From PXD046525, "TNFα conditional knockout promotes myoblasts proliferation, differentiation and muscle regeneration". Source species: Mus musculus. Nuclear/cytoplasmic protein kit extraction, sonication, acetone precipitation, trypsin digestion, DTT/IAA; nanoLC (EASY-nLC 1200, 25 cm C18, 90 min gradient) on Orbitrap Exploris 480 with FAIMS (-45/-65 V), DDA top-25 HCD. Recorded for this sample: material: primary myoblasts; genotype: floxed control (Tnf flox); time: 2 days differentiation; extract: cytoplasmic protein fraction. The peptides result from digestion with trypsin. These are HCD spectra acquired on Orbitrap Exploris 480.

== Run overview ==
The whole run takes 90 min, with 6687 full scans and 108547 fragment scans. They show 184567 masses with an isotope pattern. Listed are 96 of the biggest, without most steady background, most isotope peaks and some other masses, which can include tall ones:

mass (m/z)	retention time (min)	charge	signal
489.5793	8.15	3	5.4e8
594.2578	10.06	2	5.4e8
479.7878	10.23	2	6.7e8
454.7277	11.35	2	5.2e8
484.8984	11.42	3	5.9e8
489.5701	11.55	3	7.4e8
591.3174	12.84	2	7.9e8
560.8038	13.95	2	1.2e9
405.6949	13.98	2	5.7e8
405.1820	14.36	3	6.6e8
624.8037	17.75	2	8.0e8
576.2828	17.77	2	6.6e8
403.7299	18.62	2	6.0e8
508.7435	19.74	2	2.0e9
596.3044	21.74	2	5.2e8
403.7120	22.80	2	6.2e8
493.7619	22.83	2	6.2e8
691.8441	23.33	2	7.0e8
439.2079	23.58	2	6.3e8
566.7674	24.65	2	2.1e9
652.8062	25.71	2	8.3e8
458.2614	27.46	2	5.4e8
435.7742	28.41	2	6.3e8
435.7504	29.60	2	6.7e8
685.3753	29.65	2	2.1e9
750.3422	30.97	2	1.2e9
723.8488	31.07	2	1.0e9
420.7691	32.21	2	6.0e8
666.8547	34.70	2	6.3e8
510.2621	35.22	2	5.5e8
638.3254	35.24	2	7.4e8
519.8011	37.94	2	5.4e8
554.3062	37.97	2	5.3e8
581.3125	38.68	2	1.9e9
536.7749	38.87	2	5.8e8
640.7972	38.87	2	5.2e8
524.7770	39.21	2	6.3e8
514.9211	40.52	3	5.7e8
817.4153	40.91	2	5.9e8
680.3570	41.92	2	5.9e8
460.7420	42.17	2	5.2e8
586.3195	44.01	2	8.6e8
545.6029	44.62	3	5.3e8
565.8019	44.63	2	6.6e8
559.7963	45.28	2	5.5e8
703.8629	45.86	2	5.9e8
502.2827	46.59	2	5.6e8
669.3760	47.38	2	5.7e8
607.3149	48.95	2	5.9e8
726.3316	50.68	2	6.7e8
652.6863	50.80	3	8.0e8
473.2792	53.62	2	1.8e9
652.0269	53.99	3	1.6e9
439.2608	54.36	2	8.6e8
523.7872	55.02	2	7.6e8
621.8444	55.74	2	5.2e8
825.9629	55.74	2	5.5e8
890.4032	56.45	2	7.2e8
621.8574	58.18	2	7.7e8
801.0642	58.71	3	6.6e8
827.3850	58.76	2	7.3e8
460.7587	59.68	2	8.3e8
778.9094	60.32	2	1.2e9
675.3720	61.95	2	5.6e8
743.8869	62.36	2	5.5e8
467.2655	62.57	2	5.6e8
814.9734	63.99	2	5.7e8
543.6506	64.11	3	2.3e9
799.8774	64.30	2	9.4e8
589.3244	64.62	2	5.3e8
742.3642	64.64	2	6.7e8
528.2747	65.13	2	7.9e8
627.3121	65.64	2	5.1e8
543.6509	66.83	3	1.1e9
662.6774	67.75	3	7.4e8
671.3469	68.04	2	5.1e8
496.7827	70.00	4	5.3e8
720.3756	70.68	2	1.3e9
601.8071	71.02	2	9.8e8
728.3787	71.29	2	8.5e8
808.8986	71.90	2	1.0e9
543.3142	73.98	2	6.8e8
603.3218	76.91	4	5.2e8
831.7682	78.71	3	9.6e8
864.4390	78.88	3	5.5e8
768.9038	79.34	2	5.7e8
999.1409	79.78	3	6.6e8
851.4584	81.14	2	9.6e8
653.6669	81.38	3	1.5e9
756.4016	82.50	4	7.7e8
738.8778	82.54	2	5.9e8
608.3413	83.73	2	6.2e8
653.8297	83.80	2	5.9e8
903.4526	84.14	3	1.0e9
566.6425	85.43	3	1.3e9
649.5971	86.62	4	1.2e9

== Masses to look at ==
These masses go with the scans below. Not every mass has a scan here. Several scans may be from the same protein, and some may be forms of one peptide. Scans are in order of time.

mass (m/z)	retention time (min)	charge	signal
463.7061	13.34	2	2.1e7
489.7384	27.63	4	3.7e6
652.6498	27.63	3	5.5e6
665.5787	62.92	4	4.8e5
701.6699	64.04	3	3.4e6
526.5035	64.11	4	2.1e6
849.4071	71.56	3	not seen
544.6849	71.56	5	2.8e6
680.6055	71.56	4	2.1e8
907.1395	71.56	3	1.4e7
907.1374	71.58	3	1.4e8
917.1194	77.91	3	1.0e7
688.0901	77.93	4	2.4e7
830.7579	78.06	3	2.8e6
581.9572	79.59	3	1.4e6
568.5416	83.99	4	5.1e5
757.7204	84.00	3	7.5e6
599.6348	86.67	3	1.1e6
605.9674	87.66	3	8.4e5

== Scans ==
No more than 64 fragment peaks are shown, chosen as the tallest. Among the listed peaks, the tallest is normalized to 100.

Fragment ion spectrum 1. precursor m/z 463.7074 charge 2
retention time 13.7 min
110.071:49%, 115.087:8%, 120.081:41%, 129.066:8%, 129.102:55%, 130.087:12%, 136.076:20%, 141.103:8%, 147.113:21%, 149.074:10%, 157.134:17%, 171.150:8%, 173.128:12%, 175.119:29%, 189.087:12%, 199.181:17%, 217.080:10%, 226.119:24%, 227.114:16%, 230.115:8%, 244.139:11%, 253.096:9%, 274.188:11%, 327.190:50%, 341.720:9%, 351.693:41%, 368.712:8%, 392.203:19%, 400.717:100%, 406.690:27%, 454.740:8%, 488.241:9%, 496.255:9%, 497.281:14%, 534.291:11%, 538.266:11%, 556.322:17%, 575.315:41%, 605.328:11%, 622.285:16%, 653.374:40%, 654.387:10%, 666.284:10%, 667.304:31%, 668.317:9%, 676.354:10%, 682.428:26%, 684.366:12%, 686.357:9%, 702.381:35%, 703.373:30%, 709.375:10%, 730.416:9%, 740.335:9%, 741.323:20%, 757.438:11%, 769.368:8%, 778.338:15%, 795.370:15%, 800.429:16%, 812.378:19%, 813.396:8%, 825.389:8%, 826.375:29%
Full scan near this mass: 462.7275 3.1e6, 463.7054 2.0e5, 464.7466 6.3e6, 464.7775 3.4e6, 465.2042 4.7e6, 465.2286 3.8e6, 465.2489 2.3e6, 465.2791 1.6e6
Fragment assignments: 175.119 [y1 +R], 538.266 [y4 +EFS], 667.304 [y5 +E], 795.370 [y6 +Q], 244.139 [y2-H2O], 778.338 [y6-NH3], 120.081 [immonium F]
Suggested sequence: MQEEFSR (75%)

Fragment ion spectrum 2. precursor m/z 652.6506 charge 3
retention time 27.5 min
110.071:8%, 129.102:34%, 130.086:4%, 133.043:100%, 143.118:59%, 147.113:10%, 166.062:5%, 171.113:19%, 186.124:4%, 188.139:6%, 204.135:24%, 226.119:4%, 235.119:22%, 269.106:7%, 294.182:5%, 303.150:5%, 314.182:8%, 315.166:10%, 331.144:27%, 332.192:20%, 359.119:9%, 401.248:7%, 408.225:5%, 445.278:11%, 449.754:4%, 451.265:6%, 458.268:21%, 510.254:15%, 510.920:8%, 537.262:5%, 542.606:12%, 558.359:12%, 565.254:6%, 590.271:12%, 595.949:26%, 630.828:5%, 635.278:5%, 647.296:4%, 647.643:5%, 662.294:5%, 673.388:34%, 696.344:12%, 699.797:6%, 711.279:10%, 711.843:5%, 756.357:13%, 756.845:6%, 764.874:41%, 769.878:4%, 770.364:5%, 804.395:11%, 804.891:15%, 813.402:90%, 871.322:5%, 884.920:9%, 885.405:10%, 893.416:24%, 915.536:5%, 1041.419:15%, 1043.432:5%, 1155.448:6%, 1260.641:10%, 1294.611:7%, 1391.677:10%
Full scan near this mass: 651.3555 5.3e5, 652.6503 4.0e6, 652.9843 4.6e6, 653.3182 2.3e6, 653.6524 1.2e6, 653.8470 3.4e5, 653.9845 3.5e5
Fragment assignments: 147.113 [y1 +K], 204.135 [y2 +G], 332.192 [y3 +Q], 445.278 [y4 +I], 558.359 [y5 +L], 673.388 [y6 +D], 401.248 [y7++ +K], 915.536 [y8 +N], 458.268 [y8++], 1260.641 [y11 +TED], 630.828 [y11++], 1391.677 [y12 +M], 696.344 [y12++], 764.874 [y13++ +H], 813.402 [y14++ +P], 542.606 [y14+++], 893.416 [y15++ +C[+57.0215]], 595.949 [y15+++], 171.113 [b2 +GL], 331.144 [b3 +C[+57.0215]], 565.254 [b5 +PH], 1041.419 [b9], 1155.448 [b10 +N], 699.797 [b12++ +KD], 129.102 [y1-H2O], 130.086 [y1-NH3], 186.124 [y2-H2O], 314.182 [y3-H2O], 315.166 [y3-NH3], 449.754 [y8-NH3++], 756.357 [y13-NH3++], 804.395 [y14-H2O++], 804.891 [y14-NH3++], 143.118 [a2], 303.150 [a3], 537.262 [a5], 235.119 [internal PH], 269.106 [internal HM], 359.119 [internal EDN], 711.279 [internal PHMTED], 110.071 [immonium H], 133.043 [immonium C(cam)]
Suggested sequence: GLC[+57.0215]PHMTEDNKDLIQGK (99%)

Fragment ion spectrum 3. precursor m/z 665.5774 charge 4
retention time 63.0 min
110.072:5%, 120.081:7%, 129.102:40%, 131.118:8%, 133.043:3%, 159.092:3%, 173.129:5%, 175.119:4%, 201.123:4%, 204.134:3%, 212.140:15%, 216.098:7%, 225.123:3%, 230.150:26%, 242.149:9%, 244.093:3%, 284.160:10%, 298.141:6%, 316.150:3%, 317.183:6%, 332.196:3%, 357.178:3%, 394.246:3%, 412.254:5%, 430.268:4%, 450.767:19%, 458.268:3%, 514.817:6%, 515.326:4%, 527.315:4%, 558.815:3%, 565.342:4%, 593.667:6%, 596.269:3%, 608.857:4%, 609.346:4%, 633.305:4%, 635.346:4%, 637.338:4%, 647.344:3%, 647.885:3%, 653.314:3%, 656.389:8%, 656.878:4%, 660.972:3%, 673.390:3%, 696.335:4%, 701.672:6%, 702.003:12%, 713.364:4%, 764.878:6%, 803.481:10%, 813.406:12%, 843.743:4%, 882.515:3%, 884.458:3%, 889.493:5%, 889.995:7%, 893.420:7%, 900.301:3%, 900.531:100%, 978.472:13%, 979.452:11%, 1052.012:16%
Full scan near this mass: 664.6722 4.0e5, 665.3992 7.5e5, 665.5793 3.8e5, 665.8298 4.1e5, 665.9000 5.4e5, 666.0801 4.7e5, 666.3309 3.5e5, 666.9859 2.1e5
Relative to scan 2, the neutral mass is about 703.35 Da heavier. Recurring here: that scan's y2, y3, y6, y8++, y13++, y14++ and y15++.
Fragment assignments: 204.134 [y2 +GK], 332.196 [y3 +Q], 673.390 [y6 +DLI], 458.268 [y8++ +NK], 764.878 [y13++], 813.406 [y14++ +P], 893.420 [y15++ +C[+57.0215]], 978.472 [y17++ +GL], 1052.012 [y18++ +F], 701.672 [y18+++], 242.149 [b2 +IQ], 357.178 [b3 +D], 129.102 [y1-H2O], 225.123 [b2-NH3], 110.072 [immonium H], 120.081 [immonium F], 133.043 [immonium C(cam)], 702.003 [y18+++ M+1]
Suggested sequence: IQDSIFGLC[+57.0215]PHMTEDNKDLIQGK (99%)

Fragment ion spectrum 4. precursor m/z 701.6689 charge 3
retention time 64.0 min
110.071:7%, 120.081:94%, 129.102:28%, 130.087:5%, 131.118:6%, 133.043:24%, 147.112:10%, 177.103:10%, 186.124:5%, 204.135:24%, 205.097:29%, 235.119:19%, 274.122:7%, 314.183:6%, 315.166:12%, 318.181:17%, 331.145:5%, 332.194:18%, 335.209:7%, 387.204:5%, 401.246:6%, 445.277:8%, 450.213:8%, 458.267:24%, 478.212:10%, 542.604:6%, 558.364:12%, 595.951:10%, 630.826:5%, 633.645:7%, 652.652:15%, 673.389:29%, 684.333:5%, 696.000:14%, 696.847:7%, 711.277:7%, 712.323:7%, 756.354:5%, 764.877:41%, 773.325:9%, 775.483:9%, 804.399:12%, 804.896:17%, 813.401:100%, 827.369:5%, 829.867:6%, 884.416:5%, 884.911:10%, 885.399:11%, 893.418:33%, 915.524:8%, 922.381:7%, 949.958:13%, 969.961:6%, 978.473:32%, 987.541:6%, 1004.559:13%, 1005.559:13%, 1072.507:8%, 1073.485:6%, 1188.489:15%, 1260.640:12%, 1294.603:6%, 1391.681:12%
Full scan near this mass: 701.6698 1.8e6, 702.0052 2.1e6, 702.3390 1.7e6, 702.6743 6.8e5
Compared with scan 2, this peptide measures about 147.05 Da heavier. Recurring here: scan 2's y8++, y11, y11++, y12, y13++, y14++, y15++ and y15+++. Shifted by that mass, divided by the ion's charge: scan 2's b5 to 712.323 (b6 here), b9 to 1188.489 (b10 here), b12++ to 773.325 (b13++ here).
Fragment assignments: 147.112 [y1 +K], 204.135 [y2 +G], 332.194 [y3 +Q], 445.277 [y4 +I], 558.364 [y5 +L], 673.389 [y6 +D], 401.246 [y7++ +K], 915.524 [y8 +N], 458.267 [y8++], 1260.640 [y11 +TED], 630.826 [y11++], 1391.681 [y12 +M], 764.877 [y13++ +H], 813.401 [y14++ +P], 893.418 [y15++ +C[+57.0215]], 595.951 [y15+++], 949.958 [y16++ +L], 633.645 [y16+++], 978.473 [y17++ +G], 652.652 [y17+++], 205.097 [b2 +FG], 318.181 [b3 +L], 478.212 [b4 +C[+57.0215]], 712.323 [b6 +PH], 1188.489 [b10], 773.325 [b13++ +NKD], 829.867 [b14++ +L], 129.102 [y1-H2O], 130.087 [y1-NH3], 186.124 [y2-H2O], 314.183 [y3-H2O], 315.166 [y3-NH3], 756.354 [y13-NH3++], 804.399 [y14-H2O++], 804.896 [y14-NH3++], 884.416 [y15-H2O++], 884.911 [y15-NH3++], 177.103 [a2], 450.213 [a4], 684.333 [a6], 696.000 [prec-NH3+++], 235.119 [internal PH], 274.122 [internal LC[+57.0215]], 331.145 [internal GLC[+57.0215]], 711.277 [internal PHMTED], 110.071 [immonium H], 120.081 [immonium F], 133.043 [immonium C(cam)]
Suggested sequence: FGLC[+57.0215]PHMTEDNKDLIQGK (90%)

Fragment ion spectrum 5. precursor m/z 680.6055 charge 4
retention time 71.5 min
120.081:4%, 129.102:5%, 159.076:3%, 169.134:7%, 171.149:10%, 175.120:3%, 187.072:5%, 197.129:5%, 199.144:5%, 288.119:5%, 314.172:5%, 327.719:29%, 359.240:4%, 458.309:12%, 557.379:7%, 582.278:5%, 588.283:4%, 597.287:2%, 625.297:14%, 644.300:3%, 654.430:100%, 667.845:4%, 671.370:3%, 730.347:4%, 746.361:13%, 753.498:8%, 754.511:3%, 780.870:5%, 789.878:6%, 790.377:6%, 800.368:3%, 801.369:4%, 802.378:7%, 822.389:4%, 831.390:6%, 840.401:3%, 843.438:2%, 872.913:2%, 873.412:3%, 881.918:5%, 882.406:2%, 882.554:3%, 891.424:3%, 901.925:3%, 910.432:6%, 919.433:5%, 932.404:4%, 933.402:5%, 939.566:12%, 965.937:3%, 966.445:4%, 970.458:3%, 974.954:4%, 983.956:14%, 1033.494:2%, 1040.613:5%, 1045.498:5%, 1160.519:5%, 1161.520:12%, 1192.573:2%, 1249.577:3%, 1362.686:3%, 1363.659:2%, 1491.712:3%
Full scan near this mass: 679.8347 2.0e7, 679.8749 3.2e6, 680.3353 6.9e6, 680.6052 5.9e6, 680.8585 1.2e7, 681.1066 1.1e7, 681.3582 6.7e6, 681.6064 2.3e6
Fragment assignments: 175.120 [y1 +R], 359.240 [y3 +AI], 458.309 [y4 +V], 557.379 [y5 +V], 654.430 [y6 +P], 327.719 [y6++], 753.498 [y7 +V], 939.566 [y9 +GE], 1040.613 [y10 +T], 730.347 [b6], 843.438 [b7 +L], 1045.498 [b9 +SD], 1192.573 [b10 +F], 1249.577 [b11 +G], 625.297 [b11++], 1491.712 [b13 +LE], 746.361 [b13++], 789.878 [b14++ +S], 840.401 [b15++ +T], 919.433 [b17++ +TG], 983.956 [b18++ +E], 1033.494 [b19++ +V], 780.870 [b14-H2O++], 831.390 [b15-H2O++], 881.918 [b16-H2O++], 882.406 [b16-NH3++], 910.432 [b17-H2O++], 974.954 [b18-H2O++], 159.076 [internal TG], 169.134 [internal VP-CO], 171.149 [internal VV-CO], 187.072 [internal GE], 197.129 [internal VP], 199.144 [internal VV], 288.119 [internal TGE], 120.081 [immonium F], 790.377 [b14++ M+1]
Suggested sequence: KTFSHELSDFGLESTTGEVPVVAIR (99%)

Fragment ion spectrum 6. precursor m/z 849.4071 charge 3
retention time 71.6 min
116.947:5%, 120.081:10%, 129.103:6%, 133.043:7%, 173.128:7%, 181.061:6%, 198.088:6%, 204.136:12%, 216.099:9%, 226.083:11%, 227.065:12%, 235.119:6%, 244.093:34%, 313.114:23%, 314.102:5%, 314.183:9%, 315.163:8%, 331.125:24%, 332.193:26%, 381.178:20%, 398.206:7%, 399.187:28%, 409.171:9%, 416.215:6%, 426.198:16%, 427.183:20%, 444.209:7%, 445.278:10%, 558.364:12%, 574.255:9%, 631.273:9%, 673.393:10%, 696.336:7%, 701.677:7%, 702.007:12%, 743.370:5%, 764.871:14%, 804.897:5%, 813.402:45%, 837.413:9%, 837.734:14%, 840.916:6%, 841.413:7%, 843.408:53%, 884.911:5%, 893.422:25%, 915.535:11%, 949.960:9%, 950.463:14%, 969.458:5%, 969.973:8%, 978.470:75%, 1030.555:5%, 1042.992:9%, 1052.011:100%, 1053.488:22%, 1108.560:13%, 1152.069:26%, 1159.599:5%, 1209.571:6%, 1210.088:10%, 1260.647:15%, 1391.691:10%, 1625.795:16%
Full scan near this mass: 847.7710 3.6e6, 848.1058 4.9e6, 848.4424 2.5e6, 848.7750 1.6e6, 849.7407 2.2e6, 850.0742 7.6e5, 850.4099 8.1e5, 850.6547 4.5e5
Compared with scan 3, the neutral mass is about 113.08 Da lighter. Recurring here: scan 3's y2, y3, y6, y13++, y14++, y15++, y17++ and y18++. Moved by the same mass: that scan's b3 to 244.093 (b2 here).
Fragment assignments: 204.136 [y2 +GK], 332.193 [y3 +Q], 445.278 [y4 +I], 558.364 [y5 +L], 673.393 [y6 +D], 915.535 [y8 +NK], 1030.555 [y9 +D], 1159.599 [y10 +E], 1260.647 [y11 +T], 1391.691 [y12 +M], 696.336 [y12++], 764.871 [y13++ +H], 1625.795 [y14 +P], 813.402 [y14++], 893.422 [y15++ +C[+57.0215]], 949.960 [y16++ +L], 978.470 [y17++ +G], 1052.011 [y18++ +F], 1108.560 [y19++ +I], 1152.069 [y20++ +S], 1209.571 [y21++ +D], 244.093 [b2 +QD], 331.125 [b3 +S], 444.209 [b4 +I], 129.103 [y1-H2O], 314.183 [y3-H2O], 315.163 [y3-NH3], 804.897 [y14-NH3++], 884.911 [y15-NH3++], 969.458 [y17-H2O++], 969.973 [y17-NH3++], 1042.992 [y18-H2O++], 226.083 [b2-H2O], 227.065 [b2-NH3], 313.114 [b3-H2O], 314.102 [b3-NH3], 426.198 [b4-H2O], 427.183 [b4-NH3], 574.255 [b5-NH3], 631.273 [b6-NH3], 743.370 [b7-H2O], 216.099 [a2], 416.215 [a4], 843.408 [prec-H2O+++], 235.119 [internal PH], 120.081 [immonium F], 133.043 [immonium C(cam)], 950.463 [y16++ M+1]
Suggested sequence: QDSIFGLC[+57.0215]PHMTEDNKDLIQGK (99%)

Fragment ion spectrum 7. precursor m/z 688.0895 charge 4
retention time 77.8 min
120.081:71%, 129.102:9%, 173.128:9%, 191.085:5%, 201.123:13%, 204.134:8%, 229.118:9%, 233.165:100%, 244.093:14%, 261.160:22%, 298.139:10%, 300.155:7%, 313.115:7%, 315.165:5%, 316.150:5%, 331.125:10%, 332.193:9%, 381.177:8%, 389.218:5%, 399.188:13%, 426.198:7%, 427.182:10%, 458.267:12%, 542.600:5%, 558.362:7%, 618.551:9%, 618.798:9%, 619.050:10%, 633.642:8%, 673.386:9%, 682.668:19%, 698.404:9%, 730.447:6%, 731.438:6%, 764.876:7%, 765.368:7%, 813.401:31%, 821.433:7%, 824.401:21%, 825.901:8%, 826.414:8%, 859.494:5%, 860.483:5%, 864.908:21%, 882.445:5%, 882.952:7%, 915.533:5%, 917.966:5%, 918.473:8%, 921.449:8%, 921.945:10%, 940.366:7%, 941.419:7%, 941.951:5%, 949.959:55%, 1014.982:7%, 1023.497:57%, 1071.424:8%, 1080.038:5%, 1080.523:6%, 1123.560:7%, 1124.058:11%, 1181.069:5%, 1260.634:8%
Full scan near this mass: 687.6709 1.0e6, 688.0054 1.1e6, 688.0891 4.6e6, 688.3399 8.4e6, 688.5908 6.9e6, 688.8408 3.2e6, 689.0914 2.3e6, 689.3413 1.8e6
Relative to scan 3, this peptide measures about 90.05 Da heavier. Shared peaks include scan 3's y2, y3, y6, y8++, y13++ and y14++. Shifted by that mass, divided by the ion's charge: that scan's y17++ to 1023.497 (y18++ here).
Fragment assignments: 204.134 [y2 +GK], 332.193 [y3 +Q], 558.362 [y5 +LI], 673.386 [y6 +D], 915.533 [y8 +NK], 458.267 [y8++], 1260.634 [y11 +TED], 764.876 [y13++ +HM], 813.401 [y14++ +P], 542.600 [y14+++], 864.908 [y15++ +C], 921.449 [y16++ +L], 949.959 [y17++ +G], 633.642 [y17+++], 1023.497 [y18++ +F], 682.668 [y18+++], 1080.038 [y19++ +I], 1123.560 [y20++ +S], 1181.069 [y21++ +D], 261.160 [b2 +FI], 389.218 [b3 +Q], 129.102 [y1-H2O], 315.165 [y3-NH3], 1014.982 [y18-NH3++], 233.165 [a2], 173.128 [internal SI-CO], 201.123 [internal SI], 229.118 [internal DL], 244.093 [internal QD], 298.139 [internal DSI-H2O], 313.115 [internal QDS-H2O], 316.150 [internal DSI], 331.125 [internal QDS], 120.081 [immonium F], 921.945 [y16++ M+1], 1124.058 [y20++ M+1]
Suggested sequence: FIQDSIFGLCPHMTEDNKDLIQGK (99%)

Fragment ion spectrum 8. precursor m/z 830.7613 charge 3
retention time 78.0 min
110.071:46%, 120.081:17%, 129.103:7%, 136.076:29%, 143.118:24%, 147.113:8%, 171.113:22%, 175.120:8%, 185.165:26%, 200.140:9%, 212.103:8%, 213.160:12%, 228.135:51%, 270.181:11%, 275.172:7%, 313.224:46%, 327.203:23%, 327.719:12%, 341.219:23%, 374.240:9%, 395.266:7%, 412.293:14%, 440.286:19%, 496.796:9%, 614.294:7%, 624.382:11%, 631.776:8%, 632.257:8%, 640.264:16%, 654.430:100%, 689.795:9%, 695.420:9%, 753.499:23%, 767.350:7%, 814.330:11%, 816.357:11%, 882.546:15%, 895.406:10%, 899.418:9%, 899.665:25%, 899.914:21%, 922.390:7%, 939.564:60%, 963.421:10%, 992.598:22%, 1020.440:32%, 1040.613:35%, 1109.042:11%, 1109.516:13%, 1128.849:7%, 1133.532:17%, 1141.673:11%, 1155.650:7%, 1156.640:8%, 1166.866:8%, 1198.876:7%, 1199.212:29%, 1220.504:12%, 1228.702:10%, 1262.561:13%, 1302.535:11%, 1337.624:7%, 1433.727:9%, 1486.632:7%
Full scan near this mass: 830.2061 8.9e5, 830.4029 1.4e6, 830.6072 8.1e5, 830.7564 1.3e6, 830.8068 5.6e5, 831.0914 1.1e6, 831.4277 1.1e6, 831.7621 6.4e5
Compared with scan 5, this peptide measures about 229.13 Da lighter. Shared peaks include that scan's y1, y6, y6++, y7, y9 and y10. Shifted by that mass: that scan's b7 to 614.294 (b5 here), b9 to 816.357 (b7 here), b10 to 963.421 (b8 here), b11 to 1020.440 (b9 here), b13 to 1262.561 (b11 here).
Fragment assignments: 175.120 [y1 +R], 654.430 [y6], 327.719 [y6++], 753.499 [y7 +V], 882.546 [y8 +E], 939.564 [y9 +G], 1040.613 [y10 +T], 1141.673 [y11 +T], 1228.702 [y12 +S], 614.294 [b5], 816.357 [b7 +SD], 963.421 [b8 +F], 1020.440 [b9 +G], 1133.532 [b10 +L], 1262.561 [b11 +E], 767.350 [b14-H2O++], 143.118 [internal GL-CO], 171.113 [internal GL], 270.181 [internal VVA], 395.266 [internal VPVV], 110.071 [immonium H], 120.081 [immonium F]
Suggested sequence: FSHELSDFGLESTTGEVPVVAIR (90%)

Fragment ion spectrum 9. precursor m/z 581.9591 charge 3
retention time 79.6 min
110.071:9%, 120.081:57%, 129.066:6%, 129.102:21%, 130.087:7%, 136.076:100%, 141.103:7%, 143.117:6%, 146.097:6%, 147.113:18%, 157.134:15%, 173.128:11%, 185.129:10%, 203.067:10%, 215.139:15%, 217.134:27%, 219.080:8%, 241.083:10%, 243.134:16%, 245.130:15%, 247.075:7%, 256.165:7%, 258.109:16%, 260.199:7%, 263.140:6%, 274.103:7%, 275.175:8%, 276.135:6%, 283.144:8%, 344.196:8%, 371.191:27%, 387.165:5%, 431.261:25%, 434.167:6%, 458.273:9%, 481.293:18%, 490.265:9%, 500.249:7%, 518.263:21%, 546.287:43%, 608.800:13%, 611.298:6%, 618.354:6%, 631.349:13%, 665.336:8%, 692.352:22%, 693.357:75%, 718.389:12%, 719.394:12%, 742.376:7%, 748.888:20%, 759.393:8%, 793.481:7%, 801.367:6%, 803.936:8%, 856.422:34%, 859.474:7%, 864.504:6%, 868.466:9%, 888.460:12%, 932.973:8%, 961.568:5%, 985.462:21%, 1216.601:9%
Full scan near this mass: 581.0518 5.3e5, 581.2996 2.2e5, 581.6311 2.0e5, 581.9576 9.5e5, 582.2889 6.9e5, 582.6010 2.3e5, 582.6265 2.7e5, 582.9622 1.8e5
Fragment assignments: 147.113 [y1 +K], 260.199 [y2 +L], 431.261 [y4 +GN], 546.287 [y5 +D], 693.357 [y6 +F], 856.422 [y7 +Y], 985.462 [y8 +E], 243.134 [b2 +LE], 371.191 [b3 +Q], 518.263 [b4 +F], 631.349 [b5 +L], 759.393 [b6 +Q], 888.460 [b7 +E], 129.102 [y1-H2O], 130.087 [y1-NH3], 500.249 [b4-H2O], 742.376 [b6-NH3], 215.139 [a2], 490.265 [a4], 258.109 [internal EQ], 276.135 [internal QF], 434.167 [internal FDGN], 120.081 [immonium F], 136.076 [immonium Y]
Suggested sequence: LEQFLQEYFDGNLK (99%)

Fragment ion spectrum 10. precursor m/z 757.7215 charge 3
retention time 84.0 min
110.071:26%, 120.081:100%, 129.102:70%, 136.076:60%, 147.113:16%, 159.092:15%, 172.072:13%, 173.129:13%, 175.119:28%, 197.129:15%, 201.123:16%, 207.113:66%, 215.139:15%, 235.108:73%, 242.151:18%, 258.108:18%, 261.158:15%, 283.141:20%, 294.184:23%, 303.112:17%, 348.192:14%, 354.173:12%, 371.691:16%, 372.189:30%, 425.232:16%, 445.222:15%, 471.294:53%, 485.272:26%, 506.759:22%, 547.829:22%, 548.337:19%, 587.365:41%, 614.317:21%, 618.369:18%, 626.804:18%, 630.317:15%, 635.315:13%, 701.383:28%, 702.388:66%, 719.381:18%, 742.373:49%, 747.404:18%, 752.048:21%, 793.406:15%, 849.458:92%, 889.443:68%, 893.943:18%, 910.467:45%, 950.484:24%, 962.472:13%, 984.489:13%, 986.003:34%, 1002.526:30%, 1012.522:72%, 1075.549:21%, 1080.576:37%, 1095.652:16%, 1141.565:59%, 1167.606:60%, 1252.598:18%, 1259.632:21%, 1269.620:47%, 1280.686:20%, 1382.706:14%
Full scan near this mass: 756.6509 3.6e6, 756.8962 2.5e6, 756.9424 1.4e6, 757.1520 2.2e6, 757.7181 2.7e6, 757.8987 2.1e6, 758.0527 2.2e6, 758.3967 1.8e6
Fragment assignments: 175.119 [y1 +R], 587.365 [y5], 294.184 [y5++], 702.388 [y6 +D], 849.458 [y7 +F], 425.232 [y7++], 1012.522 [y8 +Y], 506.759 [y8++], 1141.565 [y9 +E], 1269.620 [y10 +Q], 635.315 [y10++], 1382.706 [y11 +L], 893.943 [y14++ +EQF], 950.484 [y15++ +L], 986.003 [y16++ +A], 719.381 [y18+++ +GK], 372.189 [b4], 485.272 [b5 +L], 614.317 [b6 +E], 742.373 [b7 +Q], 371.691 [b7++], 889.443 [b8 +F], 445.222 [b8++], 1002.526 [b9 +L], 1259.632 [b11 +QE], 630.317 [b11++], 1252.598 [y10-NH3], 626.804 [y10-NH3++], 283.141 [b3-H2O], 354.173 [b4-H2O], 752.048 [prec-NH3+++], 172.072 [internal GN], 242.151 [internal LQ], 258.108 [internal EQ], 261.158 [internal FL], 120.081 [immonium F], 136.076 [immonium Y]
Suggested sequence: DGKALEQFLQEYFDGNLKR (99%)

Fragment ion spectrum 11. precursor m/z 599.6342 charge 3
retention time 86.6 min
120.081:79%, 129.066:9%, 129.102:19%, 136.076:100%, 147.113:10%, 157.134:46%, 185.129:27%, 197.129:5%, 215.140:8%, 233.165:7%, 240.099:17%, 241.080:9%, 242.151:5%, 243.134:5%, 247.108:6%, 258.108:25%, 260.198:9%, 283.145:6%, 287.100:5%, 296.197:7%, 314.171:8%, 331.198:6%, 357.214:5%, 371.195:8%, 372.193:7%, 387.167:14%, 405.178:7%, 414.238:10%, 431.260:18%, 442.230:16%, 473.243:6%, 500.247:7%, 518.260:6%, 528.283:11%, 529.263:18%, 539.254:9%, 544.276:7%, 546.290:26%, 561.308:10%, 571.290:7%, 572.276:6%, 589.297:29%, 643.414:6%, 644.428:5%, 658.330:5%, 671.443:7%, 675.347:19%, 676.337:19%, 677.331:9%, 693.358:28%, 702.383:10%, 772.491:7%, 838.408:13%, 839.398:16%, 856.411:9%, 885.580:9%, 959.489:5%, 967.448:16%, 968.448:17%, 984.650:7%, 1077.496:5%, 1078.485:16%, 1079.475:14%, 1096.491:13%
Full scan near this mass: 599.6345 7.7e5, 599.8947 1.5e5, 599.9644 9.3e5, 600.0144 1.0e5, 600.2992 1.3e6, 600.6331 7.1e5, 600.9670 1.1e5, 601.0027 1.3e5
Fragment assignments: 147.113 [y1 +K], 260.198 [y2 +L], 431.260 [y4 +GN], 546.290 [y5 +D], 693.358 [y6 +F], 856.411 [y7 +Y], 967.448 [y8 +E[-18.0106]], 185.129 [b2 +AL], 314.171 [b3 +E], 442.230 [b4 +Q], 589.297 [b5 +F], 702.383 [b6 +L], 129.102 [y1-H2O], 357.214 [y3-NH3], 414.238 [y4-NH3], 528.283 [y5-H2O], 529.263 [y5-NH3], 675.347 [y6-H2O], 676.337 [y6-NH3], 838.408 [y7-H2O], 839.398 [y7-NH3], 1077.496 [y9-H2O], 1078.485 [y9-NH3], 539.254 [y9-H2O++], 571.290 [b5-H2O], 572.276 [b5-NH3], 157.134 [a2], 215.140 [internal LE-CO], 240.099 [internal QE[-18.0106]], 242.151 [internal LQ], 243.134 [internal LE], 258.108 [internal EQ], 287.100 [internal DGN], 371.195 [internal LEQ], 387.167 [internal EQF-H2O], 405.178 [internal EQF], 500.247 [internal FLQE[-18.0106]], 518.260 [internal LEQF], 120.081 [immonium F], 136.076 [immonium Y], 968.448 [y8 M+1]
Suggested sequence: ALEQFLQE[-18.0106]YFDGNLK (45%) or ALEQFLQEYFD[-18.0106]GNLK (25%)

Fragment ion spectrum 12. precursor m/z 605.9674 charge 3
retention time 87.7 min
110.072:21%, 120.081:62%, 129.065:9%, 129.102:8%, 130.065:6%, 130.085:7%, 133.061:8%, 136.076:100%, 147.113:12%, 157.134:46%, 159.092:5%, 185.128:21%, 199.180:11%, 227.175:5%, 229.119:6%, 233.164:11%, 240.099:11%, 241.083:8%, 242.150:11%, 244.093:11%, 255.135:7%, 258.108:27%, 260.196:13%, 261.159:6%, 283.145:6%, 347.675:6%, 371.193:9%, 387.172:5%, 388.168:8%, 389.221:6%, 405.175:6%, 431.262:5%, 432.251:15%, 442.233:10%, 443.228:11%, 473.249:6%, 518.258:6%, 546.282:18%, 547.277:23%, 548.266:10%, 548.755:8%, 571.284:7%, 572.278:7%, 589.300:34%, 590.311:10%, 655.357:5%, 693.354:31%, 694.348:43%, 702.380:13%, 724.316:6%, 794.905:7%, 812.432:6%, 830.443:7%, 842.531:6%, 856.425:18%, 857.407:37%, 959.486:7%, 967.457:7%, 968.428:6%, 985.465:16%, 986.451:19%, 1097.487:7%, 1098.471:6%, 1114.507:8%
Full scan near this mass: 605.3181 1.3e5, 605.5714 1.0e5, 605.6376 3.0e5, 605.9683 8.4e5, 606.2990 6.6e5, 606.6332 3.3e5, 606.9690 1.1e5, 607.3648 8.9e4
Fragment assignments: 147.113 [y1 +K], 260.196 [y2 +L], 432.251 [y4 +GN[+0.9840]], 547.277 [y5 +D], 694.348 [y6 +F], 347.675 [y6++], 857.407 [y7 +Y], 986.451 [y8 +E], 1114.507 [y9 +Q], 185.128 [b2 +AL], 442.233 [b4 +EQ], 589.300 [b5 +F], 702.380 [b6 +L], 830.443 [b7 +Q], 959.486 [b8 +E], 129.102 [y1-H2O], 130.085 [y1-NH3], 1097.487 [y9-NH3], 548.755 [y9-H2O++], 571.284 [b5-H2O], 572.278 [b5-NH3], 812.432 [b7-H2O], 157.134 [a2], 229.119 [internal N[+0.9840]L], 233.164 [internal FL-CO], 240.099 [internal EQ-H2O], 242.150 [internal LQ], 258.108 [internal EQ], 261.159 [internal FL], 371.193 [internal LEQ], 389.221 [internal QFL], 405.175 [internal EQF], 120.081 [immonium F], 136.076 [immonium Y]
Suggested sequence: ALEQFLQEYFDGN[+0.9840]LK (95%)

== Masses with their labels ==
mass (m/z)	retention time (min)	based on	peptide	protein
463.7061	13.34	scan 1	MQEEFSR (uncertain)	Pdia3, if the peptide is right
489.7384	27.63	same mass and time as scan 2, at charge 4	GLC[+57.0215]PHMTEDNKDLIQGK	Pdia3
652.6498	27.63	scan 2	GLC[+57.0215]PHMTEDNKDLIQGK	Pdia3
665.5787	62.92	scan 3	IQDSIFGLC[+57.0215]PHMTEDNKDLIQGK	Pdia3
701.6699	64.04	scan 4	FGLC[+57.0215]PHMTEDNKDLIQGK	Pdia3
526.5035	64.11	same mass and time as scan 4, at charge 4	FGLC[+57.0215]PHMTEDNKDLIQGK	Pdia3
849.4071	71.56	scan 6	QDSIFGLC[+57.0215]PHMTEDNKDLIQGK	Pdia3
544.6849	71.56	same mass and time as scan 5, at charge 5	KTFSHELSDFGLESTTGEVPVVAIR	Pdia3
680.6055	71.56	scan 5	KTFSHELSDFGLESTTGEVPVVAIR	Pdia3
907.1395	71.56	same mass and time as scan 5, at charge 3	KTFSHELSDFGLESTTGEVPVVAIR	Pdia3
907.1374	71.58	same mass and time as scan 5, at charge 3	KTFSHELSDFGLESTTGEVPVVAIR	Pdia3
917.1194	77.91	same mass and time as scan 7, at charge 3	FIQDSIFGLCPHMTEDNKDLIQGK	Pdia3
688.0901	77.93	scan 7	FIQDSIFGLCPHMTEDNKDLIQGK	Pdia3
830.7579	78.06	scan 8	FSHELSDFGLESTTGEVPVVAIR	Pdia3
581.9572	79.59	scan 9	LEQFLQEYFDGNLK	Pdia3
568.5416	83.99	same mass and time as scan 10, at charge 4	DGKALEQFLQEYFDGNLKR	Pdia3
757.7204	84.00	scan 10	DGKALEQFLQEYFDGNLKR	Pdia3
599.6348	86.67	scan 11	ALEQFLQE[-18.0106]YFDGNLK (only a guess)	Pdia3, if the peptide is right
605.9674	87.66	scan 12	ALEQFLQEYFDGN[+0.9840]LK	Pdia3

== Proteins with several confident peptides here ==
- Scans 2, 3, 4, 5, 6, 7, 8, 9, 10 and 12: 10 peptides of Protein disulfide-isomerase A3 (Pdia3, P27773). These scans cover residues 235-258, 305-329 and 345-363 of its 505 residues. Scans 1 and 11 may belong here too.